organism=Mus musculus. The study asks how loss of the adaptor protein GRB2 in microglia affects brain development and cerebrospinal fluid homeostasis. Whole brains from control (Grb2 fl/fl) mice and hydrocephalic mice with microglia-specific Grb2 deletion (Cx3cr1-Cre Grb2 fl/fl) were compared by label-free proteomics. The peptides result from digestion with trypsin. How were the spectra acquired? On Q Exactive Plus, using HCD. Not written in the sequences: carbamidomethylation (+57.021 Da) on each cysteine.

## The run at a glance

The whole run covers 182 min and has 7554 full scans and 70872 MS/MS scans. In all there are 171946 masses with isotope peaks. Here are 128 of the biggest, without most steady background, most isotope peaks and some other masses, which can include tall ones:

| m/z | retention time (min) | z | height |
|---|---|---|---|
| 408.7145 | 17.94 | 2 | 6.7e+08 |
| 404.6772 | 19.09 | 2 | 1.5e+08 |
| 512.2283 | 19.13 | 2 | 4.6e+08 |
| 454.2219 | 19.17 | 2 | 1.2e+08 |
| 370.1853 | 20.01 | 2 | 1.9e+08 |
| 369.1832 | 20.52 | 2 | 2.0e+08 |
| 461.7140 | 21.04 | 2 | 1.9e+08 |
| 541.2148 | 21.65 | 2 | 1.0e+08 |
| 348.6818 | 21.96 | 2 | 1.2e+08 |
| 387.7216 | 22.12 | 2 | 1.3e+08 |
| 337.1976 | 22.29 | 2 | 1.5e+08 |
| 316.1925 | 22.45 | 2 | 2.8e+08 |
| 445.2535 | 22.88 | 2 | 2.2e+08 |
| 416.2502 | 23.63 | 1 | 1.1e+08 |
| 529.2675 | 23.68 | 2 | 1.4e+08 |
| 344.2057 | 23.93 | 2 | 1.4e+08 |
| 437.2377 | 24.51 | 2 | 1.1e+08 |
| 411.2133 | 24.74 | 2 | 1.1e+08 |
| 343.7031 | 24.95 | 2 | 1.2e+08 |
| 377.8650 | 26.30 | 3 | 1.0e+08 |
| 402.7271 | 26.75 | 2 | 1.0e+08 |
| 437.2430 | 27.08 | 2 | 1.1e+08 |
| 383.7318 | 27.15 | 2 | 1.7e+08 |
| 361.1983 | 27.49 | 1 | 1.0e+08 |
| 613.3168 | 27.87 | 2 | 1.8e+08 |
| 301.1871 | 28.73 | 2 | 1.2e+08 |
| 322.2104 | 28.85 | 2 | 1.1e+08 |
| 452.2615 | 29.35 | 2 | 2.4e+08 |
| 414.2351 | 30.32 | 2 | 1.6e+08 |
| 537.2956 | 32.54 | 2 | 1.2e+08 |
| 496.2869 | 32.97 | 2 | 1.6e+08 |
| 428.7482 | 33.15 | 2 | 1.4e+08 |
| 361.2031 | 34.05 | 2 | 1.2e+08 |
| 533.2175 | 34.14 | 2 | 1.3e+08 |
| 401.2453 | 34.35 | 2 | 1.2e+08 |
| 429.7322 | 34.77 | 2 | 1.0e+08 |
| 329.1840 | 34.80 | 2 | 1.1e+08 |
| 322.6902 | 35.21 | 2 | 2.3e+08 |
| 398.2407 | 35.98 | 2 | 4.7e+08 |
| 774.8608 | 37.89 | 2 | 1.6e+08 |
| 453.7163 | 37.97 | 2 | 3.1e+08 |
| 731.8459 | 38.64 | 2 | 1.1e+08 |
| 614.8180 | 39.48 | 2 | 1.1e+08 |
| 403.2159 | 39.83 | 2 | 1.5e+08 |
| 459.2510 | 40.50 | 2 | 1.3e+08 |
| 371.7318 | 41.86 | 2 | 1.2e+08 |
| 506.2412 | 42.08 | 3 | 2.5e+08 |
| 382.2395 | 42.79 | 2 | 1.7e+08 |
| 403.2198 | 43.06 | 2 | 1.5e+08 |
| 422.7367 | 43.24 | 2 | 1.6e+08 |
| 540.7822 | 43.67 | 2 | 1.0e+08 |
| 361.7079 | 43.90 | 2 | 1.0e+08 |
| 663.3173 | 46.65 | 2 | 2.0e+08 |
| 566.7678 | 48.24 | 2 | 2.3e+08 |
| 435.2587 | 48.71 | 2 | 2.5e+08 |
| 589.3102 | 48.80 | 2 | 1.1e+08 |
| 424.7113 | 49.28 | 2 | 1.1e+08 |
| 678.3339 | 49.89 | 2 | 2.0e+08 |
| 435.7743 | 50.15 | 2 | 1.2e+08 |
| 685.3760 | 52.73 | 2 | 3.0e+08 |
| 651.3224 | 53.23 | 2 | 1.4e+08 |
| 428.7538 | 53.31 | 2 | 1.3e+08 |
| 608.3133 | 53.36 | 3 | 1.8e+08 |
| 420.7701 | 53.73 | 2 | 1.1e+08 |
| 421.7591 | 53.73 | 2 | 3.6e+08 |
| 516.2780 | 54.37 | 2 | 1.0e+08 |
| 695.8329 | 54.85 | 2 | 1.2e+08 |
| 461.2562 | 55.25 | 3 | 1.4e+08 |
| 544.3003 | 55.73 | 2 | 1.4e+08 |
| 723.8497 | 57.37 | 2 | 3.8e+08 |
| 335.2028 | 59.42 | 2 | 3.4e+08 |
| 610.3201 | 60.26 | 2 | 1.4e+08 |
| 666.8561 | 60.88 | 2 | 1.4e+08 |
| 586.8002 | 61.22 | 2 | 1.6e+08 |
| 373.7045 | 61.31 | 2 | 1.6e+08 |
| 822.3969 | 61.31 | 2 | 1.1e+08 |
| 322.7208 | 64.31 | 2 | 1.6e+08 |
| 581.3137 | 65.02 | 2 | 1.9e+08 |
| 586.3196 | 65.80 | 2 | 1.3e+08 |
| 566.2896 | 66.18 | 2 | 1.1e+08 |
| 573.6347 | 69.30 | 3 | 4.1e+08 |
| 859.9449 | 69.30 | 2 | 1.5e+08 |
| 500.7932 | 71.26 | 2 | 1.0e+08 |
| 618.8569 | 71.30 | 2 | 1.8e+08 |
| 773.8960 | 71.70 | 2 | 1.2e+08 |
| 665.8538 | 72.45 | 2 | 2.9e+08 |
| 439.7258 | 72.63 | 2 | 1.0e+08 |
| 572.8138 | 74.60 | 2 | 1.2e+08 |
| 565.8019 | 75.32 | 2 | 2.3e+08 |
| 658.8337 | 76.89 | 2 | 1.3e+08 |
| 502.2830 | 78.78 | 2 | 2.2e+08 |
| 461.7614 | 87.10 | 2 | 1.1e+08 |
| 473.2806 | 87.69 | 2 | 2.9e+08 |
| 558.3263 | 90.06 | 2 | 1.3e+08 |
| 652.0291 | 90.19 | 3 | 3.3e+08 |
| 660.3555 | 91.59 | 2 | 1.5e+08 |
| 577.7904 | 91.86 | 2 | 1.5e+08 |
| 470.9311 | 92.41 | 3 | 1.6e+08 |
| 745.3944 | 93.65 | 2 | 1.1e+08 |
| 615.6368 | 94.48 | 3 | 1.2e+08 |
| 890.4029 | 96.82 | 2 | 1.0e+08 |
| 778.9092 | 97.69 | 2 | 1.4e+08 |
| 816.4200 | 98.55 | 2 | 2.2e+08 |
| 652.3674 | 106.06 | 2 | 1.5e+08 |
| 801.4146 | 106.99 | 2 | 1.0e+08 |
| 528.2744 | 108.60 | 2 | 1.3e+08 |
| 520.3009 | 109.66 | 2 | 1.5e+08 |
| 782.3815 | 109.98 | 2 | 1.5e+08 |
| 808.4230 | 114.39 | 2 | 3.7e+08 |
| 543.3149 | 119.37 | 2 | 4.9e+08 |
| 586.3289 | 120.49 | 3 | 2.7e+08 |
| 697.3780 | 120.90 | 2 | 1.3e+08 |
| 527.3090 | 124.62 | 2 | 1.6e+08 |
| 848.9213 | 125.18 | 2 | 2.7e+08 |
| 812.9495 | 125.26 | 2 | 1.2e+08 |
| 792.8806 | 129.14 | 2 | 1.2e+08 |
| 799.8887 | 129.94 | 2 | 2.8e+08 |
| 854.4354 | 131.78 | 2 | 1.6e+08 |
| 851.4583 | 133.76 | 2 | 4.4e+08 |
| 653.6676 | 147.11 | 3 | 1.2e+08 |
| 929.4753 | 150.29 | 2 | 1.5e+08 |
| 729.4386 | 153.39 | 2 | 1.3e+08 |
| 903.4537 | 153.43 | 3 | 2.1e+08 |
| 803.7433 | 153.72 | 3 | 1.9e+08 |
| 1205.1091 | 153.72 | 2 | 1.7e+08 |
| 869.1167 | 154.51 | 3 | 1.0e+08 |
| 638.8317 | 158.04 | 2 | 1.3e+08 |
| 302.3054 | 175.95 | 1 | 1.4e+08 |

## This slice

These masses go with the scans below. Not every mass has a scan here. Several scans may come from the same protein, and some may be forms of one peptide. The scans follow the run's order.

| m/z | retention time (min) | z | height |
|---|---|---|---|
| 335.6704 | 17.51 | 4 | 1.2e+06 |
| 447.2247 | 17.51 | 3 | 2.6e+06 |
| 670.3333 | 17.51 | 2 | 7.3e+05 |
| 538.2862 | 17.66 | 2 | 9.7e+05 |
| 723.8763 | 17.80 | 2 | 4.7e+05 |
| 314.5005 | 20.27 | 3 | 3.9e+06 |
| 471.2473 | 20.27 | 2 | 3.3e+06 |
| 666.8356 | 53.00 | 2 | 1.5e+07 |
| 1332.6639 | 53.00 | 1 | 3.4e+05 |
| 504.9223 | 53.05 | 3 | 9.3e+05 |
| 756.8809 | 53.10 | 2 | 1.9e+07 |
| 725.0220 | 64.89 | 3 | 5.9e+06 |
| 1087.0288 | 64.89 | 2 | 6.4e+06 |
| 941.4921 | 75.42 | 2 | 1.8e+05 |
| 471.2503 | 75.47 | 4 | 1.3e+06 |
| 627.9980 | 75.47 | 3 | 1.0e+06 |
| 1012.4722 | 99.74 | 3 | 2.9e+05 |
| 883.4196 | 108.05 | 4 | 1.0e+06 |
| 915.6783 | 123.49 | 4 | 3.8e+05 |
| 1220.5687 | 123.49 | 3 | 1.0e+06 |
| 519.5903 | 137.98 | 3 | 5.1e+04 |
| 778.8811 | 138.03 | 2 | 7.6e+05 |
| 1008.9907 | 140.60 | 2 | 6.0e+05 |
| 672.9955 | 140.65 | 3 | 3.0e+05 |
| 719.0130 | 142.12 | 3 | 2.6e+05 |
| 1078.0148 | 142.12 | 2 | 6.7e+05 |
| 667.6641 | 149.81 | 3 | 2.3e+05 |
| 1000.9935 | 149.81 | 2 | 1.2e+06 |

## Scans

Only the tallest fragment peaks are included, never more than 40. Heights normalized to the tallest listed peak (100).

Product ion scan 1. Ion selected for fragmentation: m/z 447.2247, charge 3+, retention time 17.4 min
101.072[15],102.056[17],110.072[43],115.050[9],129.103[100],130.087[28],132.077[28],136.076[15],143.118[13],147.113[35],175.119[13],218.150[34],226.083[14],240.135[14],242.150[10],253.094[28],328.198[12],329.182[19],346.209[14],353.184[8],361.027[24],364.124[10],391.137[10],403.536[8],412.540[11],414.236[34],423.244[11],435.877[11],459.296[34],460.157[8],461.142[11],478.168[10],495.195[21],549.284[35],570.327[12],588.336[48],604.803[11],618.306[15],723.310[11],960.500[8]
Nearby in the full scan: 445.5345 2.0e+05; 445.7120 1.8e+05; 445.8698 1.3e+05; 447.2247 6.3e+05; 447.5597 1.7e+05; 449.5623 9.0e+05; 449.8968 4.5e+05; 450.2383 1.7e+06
Fragment assignments: Q immonium 101.072 | E immonium 102.056 | H immonium 110.072 | y1-H2O 129.103 | y1-NH3 130.087 | y1 147.113 | y2 218.150 | b2-NH3 226.083 | int. LQ 242.150 | int. HD 253.094 | y3-H2O 328.198 | y3-NH3 329.182 | y3 346.209 | y7-H2O^2 414.236 | y7^2 423.244 | y4 459.296 | b4-NH3 478.168 | b4 495.195 | y9^2 549.284 | y5-H2O 570.327 | y5 588.336 | y10-NH3^2 604.803 | y8 960.500
Assignment: NQHDEKELQAK (99%)
Source protein: Microtubule-associated protein 2 (Map2, P20357)

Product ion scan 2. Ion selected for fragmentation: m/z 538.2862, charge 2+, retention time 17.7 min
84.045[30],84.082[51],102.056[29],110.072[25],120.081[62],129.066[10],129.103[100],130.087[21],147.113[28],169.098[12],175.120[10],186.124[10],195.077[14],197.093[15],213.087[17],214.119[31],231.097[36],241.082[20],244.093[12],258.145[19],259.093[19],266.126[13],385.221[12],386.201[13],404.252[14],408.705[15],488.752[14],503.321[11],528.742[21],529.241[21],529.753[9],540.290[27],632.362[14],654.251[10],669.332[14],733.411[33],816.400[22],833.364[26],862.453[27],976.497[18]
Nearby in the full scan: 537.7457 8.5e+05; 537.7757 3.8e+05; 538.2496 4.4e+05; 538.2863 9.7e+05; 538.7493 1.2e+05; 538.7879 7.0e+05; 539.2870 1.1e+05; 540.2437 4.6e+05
Fragment assignments: E-H2O immonium 84.045 | K-NH3 immonium 84.082 | E immonium 102.056 | y1-H2O 129.103 | y1-NH3 130.087 | y1 147.113 | a2 186.124 | b2-NH3 197.093 | b2 214.119 | y2-H2O 258.145 | y3 404.252 | y8^2 488.752 | y4 503.321 | y5 632.362 | y6 733.411 | y7 862.453 | y8 976.497
Assignment: VNETEVKEK (99%)
Source protein: Microtubule-associated protein 2 (Map2, P20357)

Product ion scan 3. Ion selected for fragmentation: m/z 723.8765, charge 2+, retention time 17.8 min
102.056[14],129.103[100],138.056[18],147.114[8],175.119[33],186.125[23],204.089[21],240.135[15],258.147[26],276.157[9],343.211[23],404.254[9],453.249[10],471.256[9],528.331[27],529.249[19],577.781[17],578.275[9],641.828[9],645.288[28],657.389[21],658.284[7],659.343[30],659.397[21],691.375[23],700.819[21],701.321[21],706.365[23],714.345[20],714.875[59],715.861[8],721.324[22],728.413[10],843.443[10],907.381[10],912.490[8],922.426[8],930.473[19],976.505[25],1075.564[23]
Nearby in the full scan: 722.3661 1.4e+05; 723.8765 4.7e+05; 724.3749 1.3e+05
Compared with scan 2, the neutral mass is about 371.18 Da heavier. Shared peaks include that scan's y1, y3 and y8.
Fragment assignments: a1 102.056 | y1-H2O 129.103 | y1 147.114 | y2-H2O 258.147 | y2 276.157 | y3 404.254 | b5-H2O 453.249 | b5 471.256 | b11-NH3^2 577.781 | b12-H2O^2 641.828 | y12^2 659.343 | b7 714.345 | precursor-H2O^2 714.875 | y8 976.505 | y9 1075.564
Assignment: EGGKVNETEVKEK (99%)
Source protein: Microtubule-associated protein 2 (Map2, P20357)

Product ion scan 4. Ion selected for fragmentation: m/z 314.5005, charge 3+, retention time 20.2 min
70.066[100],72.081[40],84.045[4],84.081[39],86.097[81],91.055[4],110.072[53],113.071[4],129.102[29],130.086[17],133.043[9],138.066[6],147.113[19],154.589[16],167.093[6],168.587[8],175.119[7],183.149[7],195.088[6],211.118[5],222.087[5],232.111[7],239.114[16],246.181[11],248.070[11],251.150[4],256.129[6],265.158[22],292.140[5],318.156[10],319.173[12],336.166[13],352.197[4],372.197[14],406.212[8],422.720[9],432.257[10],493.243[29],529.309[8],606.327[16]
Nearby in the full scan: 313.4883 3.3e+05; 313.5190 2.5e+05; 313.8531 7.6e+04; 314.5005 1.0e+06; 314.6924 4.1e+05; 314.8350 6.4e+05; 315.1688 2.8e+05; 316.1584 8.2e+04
Fragment assignments: P immonium 70.066 | V immonium 72.081 | K-NH3 immonium 84.081 | L/I immonium 86.097 | H immonium 110.072 | y1-H2O 129.102 | y1-NH3 130.086 | C(cam) immonium 133.043 | y1 147.113 | b3^2 168.587 | int. TH-CO 211.118 | int. TH 239.114 | y2 246.181 | int. SC 248.070 | int. HL 251.150 | b3-H2O 318.156 | b3 336.166 | int. THL 352.197 | y6^2 372.197 | y3 406.212 | y7^2 422.720 | y4 493.243 | y5 606.327
Assignment: PTHLSCVK (99%)
Source protein: Microtubule-associated protein 2 (Map2, P20357)

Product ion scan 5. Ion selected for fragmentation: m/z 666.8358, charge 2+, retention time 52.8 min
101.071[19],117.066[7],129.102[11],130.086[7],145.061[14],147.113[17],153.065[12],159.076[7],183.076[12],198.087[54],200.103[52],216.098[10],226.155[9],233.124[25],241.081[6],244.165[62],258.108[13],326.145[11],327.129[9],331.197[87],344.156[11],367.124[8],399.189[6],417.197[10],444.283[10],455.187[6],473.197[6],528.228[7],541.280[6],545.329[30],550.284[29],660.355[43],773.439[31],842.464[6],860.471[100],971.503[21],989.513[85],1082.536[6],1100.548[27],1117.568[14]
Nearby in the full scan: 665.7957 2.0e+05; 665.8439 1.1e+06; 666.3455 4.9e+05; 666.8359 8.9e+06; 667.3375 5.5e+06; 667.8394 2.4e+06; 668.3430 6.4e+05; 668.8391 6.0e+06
Fragment assignments: Q immonium 101.071 | a2 117.066 | y1-H2O 129.102 | y1-NH3 130.086 | b2 145.061 | y1 147.113 | int. SA 159.076 | b3-H2O 198.087 | int. AQ 200.103 | b3 216.098 | y2-H2O 226.155 | y2 244.165 | int. QE 258.108 | b4-H2O 326.145 | b4-NH3 327.129 | y3 331.197 | b4 344.156 | int. SLDT 417.197 | y4 444.283 | b5-H2O 455.187 | b5 473.197 | y5 545.329 | y10-H2O^2 550.284 | y6 660.355 | y7 773.439 | y8-H2O 842.464 | y8 860.471 | y9-H2O 971.503 | y9 989.513 | y10-NH3 1100.548 | y10 1117.568
Assignment: GSAQESLDTISPK (99%)
Source protein: Microtubule-associated protein 2 (Map2, P20357)

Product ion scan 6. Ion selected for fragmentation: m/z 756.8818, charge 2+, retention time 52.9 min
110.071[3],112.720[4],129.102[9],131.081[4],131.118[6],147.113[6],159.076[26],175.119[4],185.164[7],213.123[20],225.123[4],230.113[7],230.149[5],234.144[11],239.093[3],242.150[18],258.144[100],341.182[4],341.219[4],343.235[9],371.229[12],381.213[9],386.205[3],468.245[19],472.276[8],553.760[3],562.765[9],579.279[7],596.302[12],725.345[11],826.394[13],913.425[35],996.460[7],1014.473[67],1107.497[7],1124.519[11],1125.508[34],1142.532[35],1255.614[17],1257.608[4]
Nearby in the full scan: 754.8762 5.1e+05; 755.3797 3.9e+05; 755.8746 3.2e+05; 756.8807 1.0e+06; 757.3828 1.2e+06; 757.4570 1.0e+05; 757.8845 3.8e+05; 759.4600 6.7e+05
Fragment assignments: y1-H2O 129.102 | a2 131.081 | y1 147.113 | b2 159.076 | int. QT 230.113 | a3 230.149 | y2 234.144 | int. IQ 242.150 | b3 258.144 | int. VIQ 341.219 | a4 343.235 | b4 371.229 | y3 381.213 | y4 468.245 | y10-H2O^2 562.765 | y5-NH3 579.279 | y5 596.302 | y6 725.345 | y7 826.394 | y8 913.425 | y9-H2O 996.460 | y9 1014.473 | y10-H2O 1124.519 | y10-NH3 1125.508 | y10 1142.532 | y11 1255.614
Assignment: TGVIQTSTEQSFSK (99%)
Source protein: Microtubule-associated protein 2 (Map2, P20357)

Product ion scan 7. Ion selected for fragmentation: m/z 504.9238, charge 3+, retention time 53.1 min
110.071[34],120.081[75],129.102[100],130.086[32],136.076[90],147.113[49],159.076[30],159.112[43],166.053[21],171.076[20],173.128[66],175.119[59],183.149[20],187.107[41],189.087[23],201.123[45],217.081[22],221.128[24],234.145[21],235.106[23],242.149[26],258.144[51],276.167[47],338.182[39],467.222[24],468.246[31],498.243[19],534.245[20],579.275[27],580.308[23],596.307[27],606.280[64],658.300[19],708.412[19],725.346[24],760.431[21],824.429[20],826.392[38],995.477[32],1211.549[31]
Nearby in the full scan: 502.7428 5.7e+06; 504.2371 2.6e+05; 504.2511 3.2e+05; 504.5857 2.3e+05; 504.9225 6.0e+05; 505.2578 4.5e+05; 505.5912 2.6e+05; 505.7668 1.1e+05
Same neutral mass as scan 6, at another charge and at about the same time. Recurring here: scan 6's b2, b3, y1, y2, y4, y5, y6 and y7.
Fragment assignments: F immonium 120.081 | y1-H2O 129.102 | y1-NH3 130.086 | y1 147.113 | b2 159.076 | y2 234.145 | b3 258.144 | y4 468.246 | y5-NH3 579.275 | y5 596.307 | y6 725.346 | y7 826.392
Assignment: TGVIQTSTEQSFSK (99%)
Source protein: Microtubule-associated protein 2 (Map2, P20357)

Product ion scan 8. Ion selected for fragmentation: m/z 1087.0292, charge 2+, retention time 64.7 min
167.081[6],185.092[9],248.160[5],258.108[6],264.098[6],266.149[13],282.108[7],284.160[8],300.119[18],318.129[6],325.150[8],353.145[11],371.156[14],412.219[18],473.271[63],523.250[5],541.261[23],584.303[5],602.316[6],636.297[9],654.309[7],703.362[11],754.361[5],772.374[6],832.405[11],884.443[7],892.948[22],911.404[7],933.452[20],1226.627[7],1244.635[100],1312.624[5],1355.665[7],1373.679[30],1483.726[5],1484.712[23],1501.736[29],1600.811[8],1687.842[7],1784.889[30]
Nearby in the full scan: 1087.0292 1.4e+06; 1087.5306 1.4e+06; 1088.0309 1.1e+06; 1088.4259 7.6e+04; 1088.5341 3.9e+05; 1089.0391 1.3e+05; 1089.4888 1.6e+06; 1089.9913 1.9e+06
Fragment assignments: int. PS-H2O 167.081 | int. PS 185.092 | y2 248.160 | int. QE 258.108 | int. PSV-H2O 266.149 | int. PSV 284.160 | b3-H2O 300.119 | b3 318.129 | b4-H2O 371.156 | int. PSVQ 412.219 | y4 473.271 | int. PSVQE 541.261 | y5-H2O 584.303 | y5 602.316 | b7-H2O 654.309 | y6 703.362 | y7 832.405 | y16-NH3^2 884.443 | y16^2 892.948 | b9-H2O 911.404 | y8 933.452 | y11-H2O 1226.627 | y11 1244.635 | y12-H2O 1355.665 | y12 1373.679 | y13-H2O 1483.726 | y13-NH3 1484.712 | y13 1501.736 | y14 1600.811 | y15 1687.842 | y16 1784.889
Assignment: ETSAPSVQEPTLTETEPQTK (99%)
Source protein: Microtubule-associated protein 2 (Map2, P20357)

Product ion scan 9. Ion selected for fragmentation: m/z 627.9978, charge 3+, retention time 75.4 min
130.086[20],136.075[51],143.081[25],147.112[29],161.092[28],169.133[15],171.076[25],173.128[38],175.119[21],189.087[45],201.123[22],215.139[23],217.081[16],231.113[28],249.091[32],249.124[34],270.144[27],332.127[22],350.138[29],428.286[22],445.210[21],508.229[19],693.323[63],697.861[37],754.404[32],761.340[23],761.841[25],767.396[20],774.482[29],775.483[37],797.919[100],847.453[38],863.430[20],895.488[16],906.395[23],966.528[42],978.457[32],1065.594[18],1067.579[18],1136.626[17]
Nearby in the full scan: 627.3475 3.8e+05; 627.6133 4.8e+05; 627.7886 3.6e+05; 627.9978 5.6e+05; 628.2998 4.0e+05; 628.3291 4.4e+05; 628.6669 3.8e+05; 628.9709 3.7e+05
Fragment assignments: y1-NH3 130.086 | y1 147.112 | a2 161.092 | b2-H2O 171.076 | int. TV-CO 173.128 | b2 189.087 | int. TV 201.123 | int. ES 217.081 | b3-H2O 270.144 | y12^2 697.861 | y13^2 754.404 | y6 767.396 | y14^2 797.919 | y15^2 847.453 | y7 895.488 | y8 966.528 | y9 1065.594 | y10 1136.626
Assignment: STVSIEEAVAKKEESFK (99%)
Source protein: Microtubule-associated protein 2 (Map2, P20357)

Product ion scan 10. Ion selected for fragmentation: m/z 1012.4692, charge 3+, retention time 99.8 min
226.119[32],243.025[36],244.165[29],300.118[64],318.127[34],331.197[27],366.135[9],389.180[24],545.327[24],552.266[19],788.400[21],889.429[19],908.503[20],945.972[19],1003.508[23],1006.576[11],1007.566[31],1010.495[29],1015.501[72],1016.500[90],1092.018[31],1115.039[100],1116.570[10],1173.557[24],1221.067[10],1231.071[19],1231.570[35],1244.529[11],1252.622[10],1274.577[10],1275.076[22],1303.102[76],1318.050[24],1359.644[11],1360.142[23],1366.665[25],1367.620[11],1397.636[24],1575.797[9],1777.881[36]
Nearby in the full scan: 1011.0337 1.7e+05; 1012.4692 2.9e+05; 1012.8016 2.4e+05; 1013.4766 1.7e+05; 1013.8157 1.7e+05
Against scan 5, the neutral mass is about 1702.73 Da heavier. Recurring here: that scan's y2, y3 and y5.
Fragment assignments: y2 244.165 | b3-H2O 300.118 | b3 318.127 | y3 331.197 | y5 545.327 | y15^2 788.400 | y17^2 889.429 | y18^2 945.972 | y19^2 1010.495 | y20^2 1092.018 | y21^2 1173.557 | y22^2 1231.071 | y22^2 13C 1231.570 | y23^2 1274.577 | y23^2 13C 1275.076 | y24^2 1303.102 | y25^2 1359.644 | y25^2 13C 1360.142 | y15 1575.797
Assignment: STELGSDYYELSDSRGSAQESLDTISPK (90%)
Source protein: Microtubule-associated protein 2 (Map2, P20357)

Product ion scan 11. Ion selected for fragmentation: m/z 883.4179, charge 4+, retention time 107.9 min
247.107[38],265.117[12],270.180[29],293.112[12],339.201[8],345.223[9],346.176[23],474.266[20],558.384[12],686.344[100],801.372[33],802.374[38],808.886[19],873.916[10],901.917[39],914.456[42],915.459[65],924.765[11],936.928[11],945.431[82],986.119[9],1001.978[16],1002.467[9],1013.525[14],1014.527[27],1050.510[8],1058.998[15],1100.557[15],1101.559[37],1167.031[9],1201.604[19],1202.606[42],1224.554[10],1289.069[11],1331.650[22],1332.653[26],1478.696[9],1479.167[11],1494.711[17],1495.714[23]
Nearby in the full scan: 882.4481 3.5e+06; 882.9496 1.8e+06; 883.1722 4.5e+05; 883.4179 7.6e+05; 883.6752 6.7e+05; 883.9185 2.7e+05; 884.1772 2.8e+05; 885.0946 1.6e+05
Fragment assignments: b2-H2O 247.107 | b2 265.117 | b3-H2O 346.176 | y4 558.384 | y14^2 808.886 | y16^2 901.917 | y17-NH3^2 936.928 | y17^2 945.431 | y18^2 1001.978 | y19^2 1058.998 | y21^2 1167.031 | y22^2 1224.554 | y23^2 1289.069 | y27^2 1479.167
Assignment: YTVPLPSPVQ(deam)DSENLSGESGSFYEGTDDKVRR (85%)
Source protein: Microtubule-associated protein 2 (Map2, P20357)

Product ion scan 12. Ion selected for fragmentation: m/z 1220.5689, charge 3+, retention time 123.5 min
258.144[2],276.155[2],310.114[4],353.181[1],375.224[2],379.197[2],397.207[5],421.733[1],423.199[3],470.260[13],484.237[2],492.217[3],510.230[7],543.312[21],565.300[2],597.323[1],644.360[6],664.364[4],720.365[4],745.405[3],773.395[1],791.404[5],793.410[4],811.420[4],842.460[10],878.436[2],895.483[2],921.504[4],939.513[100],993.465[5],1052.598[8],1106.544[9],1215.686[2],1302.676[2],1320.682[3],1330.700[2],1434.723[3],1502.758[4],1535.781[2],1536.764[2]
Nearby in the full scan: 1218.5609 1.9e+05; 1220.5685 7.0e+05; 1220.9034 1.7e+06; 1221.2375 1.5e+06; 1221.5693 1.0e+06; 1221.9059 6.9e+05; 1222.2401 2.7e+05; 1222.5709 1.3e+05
Fragment assignments: y2-H2O 258.144 | y2 276.155 | b3 310.114 | y3 375.224 | int. PPTT 397.207 | y8^2 421.733 | b4 423.199 | y9^2 470.260 | int. PLASD 484.237 | b5-H2O 492.217 | b5 510.230 | y5 543.312 | int. PPTTPA 565.300 | int. PLASDI 597.323 | y6 644.360 | b7 720.365 | y7 745.405 | b8-H2O 773.395 | b8 791.404 | y8 842.460 | b9 878.436 | y9-H2O 921.504 | y9 939.513 | b10 993.465 | y10 1052.598 | b11 1106.544 | b13-H2O 1302.676 | b13 1320.682 | b14 1434.723 | b15 1535.781
Assignment: GHDLSPLASDILTNTSGSM(ox)DEGDDYLPPTTPAVEK (99%)
Source protein: Microtubule-associated protein 2 (Map2, P20357)

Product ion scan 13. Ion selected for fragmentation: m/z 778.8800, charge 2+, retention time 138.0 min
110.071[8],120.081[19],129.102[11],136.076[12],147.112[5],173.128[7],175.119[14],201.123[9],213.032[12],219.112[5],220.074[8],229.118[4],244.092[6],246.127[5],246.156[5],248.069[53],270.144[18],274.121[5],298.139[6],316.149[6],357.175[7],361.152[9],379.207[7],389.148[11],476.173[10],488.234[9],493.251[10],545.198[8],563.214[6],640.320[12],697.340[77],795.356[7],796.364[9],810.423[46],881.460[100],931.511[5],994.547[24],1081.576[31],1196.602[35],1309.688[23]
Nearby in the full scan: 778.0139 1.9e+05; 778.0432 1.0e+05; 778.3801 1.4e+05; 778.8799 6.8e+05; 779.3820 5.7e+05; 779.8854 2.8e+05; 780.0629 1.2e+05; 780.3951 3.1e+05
Fragment assignments: F immonium 120.081 | int. SI-CO 173.128 | y1 175.119 | int. SI 201.123 | a2 220.074 | int. LD 229.118 | int. CL-CO 246.127 | b2 248.069 | int. CL 274.121 | int. LDS-H2O 298.139 | int. LDS 316.149 | b3 361.152 | y3 379.207 | int. CLD 389.148 | y4 493.251 | b5-H2O 545.198 | b5 563.214 | y5 640.320 | y6 697.340 | y7 810.423 | y8 881.460 | y9 994.547 | y10 1081.576 | y11 1196.602 | y12 1309.688
Assignment: SCLDSIALGFNFGR (99%)
Source protein: Microtubule-associated protein 2 (Map2, P20357)

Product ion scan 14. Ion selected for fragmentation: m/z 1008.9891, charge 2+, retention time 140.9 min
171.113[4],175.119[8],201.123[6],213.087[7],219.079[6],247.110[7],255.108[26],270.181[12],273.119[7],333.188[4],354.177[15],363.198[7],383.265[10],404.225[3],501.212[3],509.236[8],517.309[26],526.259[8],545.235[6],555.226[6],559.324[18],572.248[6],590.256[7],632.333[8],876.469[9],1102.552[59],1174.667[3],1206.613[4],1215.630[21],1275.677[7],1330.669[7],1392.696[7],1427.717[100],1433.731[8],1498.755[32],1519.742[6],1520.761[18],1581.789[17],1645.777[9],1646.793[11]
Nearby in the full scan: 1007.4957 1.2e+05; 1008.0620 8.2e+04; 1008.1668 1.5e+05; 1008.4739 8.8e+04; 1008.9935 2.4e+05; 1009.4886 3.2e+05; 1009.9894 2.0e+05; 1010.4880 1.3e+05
Fragment assignments: y1 175.119 | int. TV 201.123 | int. PD 213.087 | int. M(ox)A 219.079 | int. VM(ox) 247.110 | b3-H2O 255.108 | b3 273.119 | y3 333.188 | b4-H2O 354.177 | y4 404.225 | b5-H2O 501.212 | y5 517.309 | b6-CH4SO 526.259 | b6-H2O 572.248 | b6 590.256 | y6 632.333 | y8 876.469 | y10 1102.552 | y11 1215.630 | y12 1330.669 | y13 1427.717 | y14 1498.755 | y15-CH4SO 1581.789 | y15 1645.777 | y15 13C 1646.793
Assignment: NGTVM(ox)APDLPEMLDLAGTR (99%)
Source protein: Microtubule-associated protein 2 (Map2, P20357)

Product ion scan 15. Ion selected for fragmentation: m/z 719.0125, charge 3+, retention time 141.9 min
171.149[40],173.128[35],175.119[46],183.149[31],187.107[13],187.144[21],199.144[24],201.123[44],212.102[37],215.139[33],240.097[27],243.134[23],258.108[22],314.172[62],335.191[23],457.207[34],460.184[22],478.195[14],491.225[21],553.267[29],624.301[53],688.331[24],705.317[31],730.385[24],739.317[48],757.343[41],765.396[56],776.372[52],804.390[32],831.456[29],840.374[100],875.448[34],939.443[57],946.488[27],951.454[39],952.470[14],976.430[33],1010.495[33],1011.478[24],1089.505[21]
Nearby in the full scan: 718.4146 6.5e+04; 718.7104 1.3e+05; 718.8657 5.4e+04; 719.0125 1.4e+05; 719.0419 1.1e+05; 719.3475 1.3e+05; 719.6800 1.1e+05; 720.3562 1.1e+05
Fragment assignments: int. DAA 258.108 | y3 335.191 | b4-H2O 460.184 | b4 478.195 | y5 553.267 | y6 624.301 | b6 688.331 | y7 739.317 | b7-H2O 757.343 | y8-CH4SO 776.372 | y8 840.374 | y9-CH4SO 875.448 | y9 939.443 | y10-CH4SO 946.488 | y10 1010.495
Assignment: QDSFPISLEQAVTDAAM(ox)TSK (90%)
Source protein: Microtubule-associated protein 2 (Map2, P20357)

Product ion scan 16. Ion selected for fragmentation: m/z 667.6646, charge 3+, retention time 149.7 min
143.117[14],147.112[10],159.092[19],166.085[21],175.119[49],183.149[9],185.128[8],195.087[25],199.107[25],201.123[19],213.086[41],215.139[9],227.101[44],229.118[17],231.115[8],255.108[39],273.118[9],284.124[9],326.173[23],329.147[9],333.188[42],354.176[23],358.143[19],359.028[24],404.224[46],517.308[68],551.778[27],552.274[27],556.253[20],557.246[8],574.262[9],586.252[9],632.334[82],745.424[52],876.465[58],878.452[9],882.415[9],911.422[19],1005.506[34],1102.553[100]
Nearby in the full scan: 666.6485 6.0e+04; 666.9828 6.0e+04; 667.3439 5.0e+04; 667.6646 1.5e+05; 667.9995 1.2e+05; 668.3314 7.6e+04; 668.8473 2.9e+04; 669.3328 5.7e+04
Against scan 14, the neutral mass is about 15.99 Da lighter. Recurring here: scan 14's b3, y1, y3, y4, y5, y6, y8 and y10. Shifted by that mass: scan 14's b6 to 574.262.
Fragment assignments: y1 175.119 | int. LA 185.128 | int. PE-CO 199.107 | int. TV 201.123 | int. PD 213.086 | int. PE 227.101 | int. DL 229.118 | int. VM 231.115 | b3-H2O 255.108 | b3 273.118 | int. APD 284.124 | int. PDL 326.173 | y3 333.188 | b4-H2O 354.176 | int. PEM 358.143 | y4 404.224 | y5 517.308 | y10^2 551.778 | b6-H2O 556.253 | b6 574.262 | int. PEMLD 586.252 | y6 632.334 | y7 745.424 | y8 876.465 | y9 1005.506 | y10 1102.553
Assignment: NGTVMAPDLPEMLDLAGTR (99%)
Source protein: Microtubule-associated protein 2 (Map2, P20357)

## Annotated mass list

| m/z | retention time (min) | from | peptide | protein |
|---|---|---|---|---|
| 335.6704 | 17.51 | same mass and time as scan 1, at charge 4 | NQHDEKELQAK | Map2 |
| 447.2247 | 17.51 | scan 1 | NQHDEKELQAK | Map2 |
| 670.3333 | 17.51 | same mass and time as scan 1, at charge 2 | NQHDEKELQAK | Map2 |
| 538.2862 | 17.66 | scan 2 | VNETEVKEK | Map2 |
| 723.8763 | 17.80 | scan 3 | EGGKVNETEVKEK | Map2 |
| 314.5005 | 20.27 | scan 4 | PTHLSCVK | Map2 |
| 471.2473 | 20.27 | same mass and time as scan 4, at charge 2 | PTHLSCVK | Map2 |
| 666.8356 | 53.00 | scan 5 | GSAQESLDTISPK | Map2 |
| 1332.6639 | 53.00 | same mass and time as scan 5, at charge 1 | GSAQESLDTISPK | Map2 |
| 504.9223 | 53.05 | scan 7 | TGVIQTSTEQSFSK | Map2 |
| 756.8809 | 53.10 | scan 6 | TGVIQTSTEQSFSK | Map2 |
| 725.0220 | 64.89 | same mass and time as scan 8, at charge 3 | ETSAPSVQEPTLTETEPQTK | Map2 |
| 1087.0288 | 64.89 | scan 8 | ETSAPSVQEPTLTETEPQTK | Map2 |
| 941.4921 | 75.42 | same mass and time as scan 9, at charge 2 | STVSIEEAVAKKEESFK | Map2 |
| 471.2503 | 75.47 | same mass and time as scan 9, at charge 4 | STVSIEEAVAKKEESFK | Map2 |
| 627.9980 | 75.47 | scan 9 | STVSIEEAVAKKEESFK | Map2 |
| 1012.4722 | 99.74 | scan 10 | STELGSDYYELSDSRGSAQESLDTISPK | Map2 |
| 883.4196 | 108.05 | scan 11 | YTVPLPSPVQ(deam)DSENLSGESGSFYEGTDDKVRR | Map2 |
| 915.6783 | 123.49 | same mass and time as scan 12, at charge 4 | GHDLSPLASDILTNTSGSM(ox)DEGDDYLPPTTPAVEK | Map2 |
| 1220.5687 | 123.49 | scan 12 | GHDLSPLASDILTNTSGSM(ox)DEGDDYLPPTTPAVEK | Map2 |
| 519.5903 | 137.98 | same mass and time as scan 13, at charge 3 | SCLDSIALGFNFGR | Map2 |
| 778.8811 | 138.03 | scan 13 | SCLDSIALGFNFGR | Map2 |
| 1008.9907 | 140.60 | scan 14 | NGTVM(ox)APDLPEMLDLAGTR | Map2 |
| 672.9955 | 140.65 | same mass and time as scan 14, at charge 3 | NGTVM(ox)APDLPEMLDLAGTR | Map2 |
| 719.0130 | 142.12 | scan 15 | QDSFPISLEQAVTDAAM(ox)TSK | Map2 |
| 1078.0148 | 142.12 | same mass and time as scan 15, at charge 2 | QDSFPISLEQAVTDAAM(ox)TSK | Map2 |
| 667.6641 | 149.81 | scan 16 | NGTVMAPDLPEMLDLAGTR | Map2 |
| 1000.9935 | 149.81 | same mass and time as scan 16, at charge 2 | NGTVMAPDLPEMLDLAGTR | Map2 |

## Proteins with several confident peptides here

- Scans 1, 2, 3, 4, 5, 6, 7, 8, 9, 10, 11, 12, 13, 14, 15 and 16: 14 peptides of Microtubule-associated protein 2 (Map2, P20357). These scans cover residues 420-439, 444-460, 466-479, 494-513, 583-621, 708-756, 800-818, 877-908, 1107-1119 and 1501-1508 of its 1828 residues.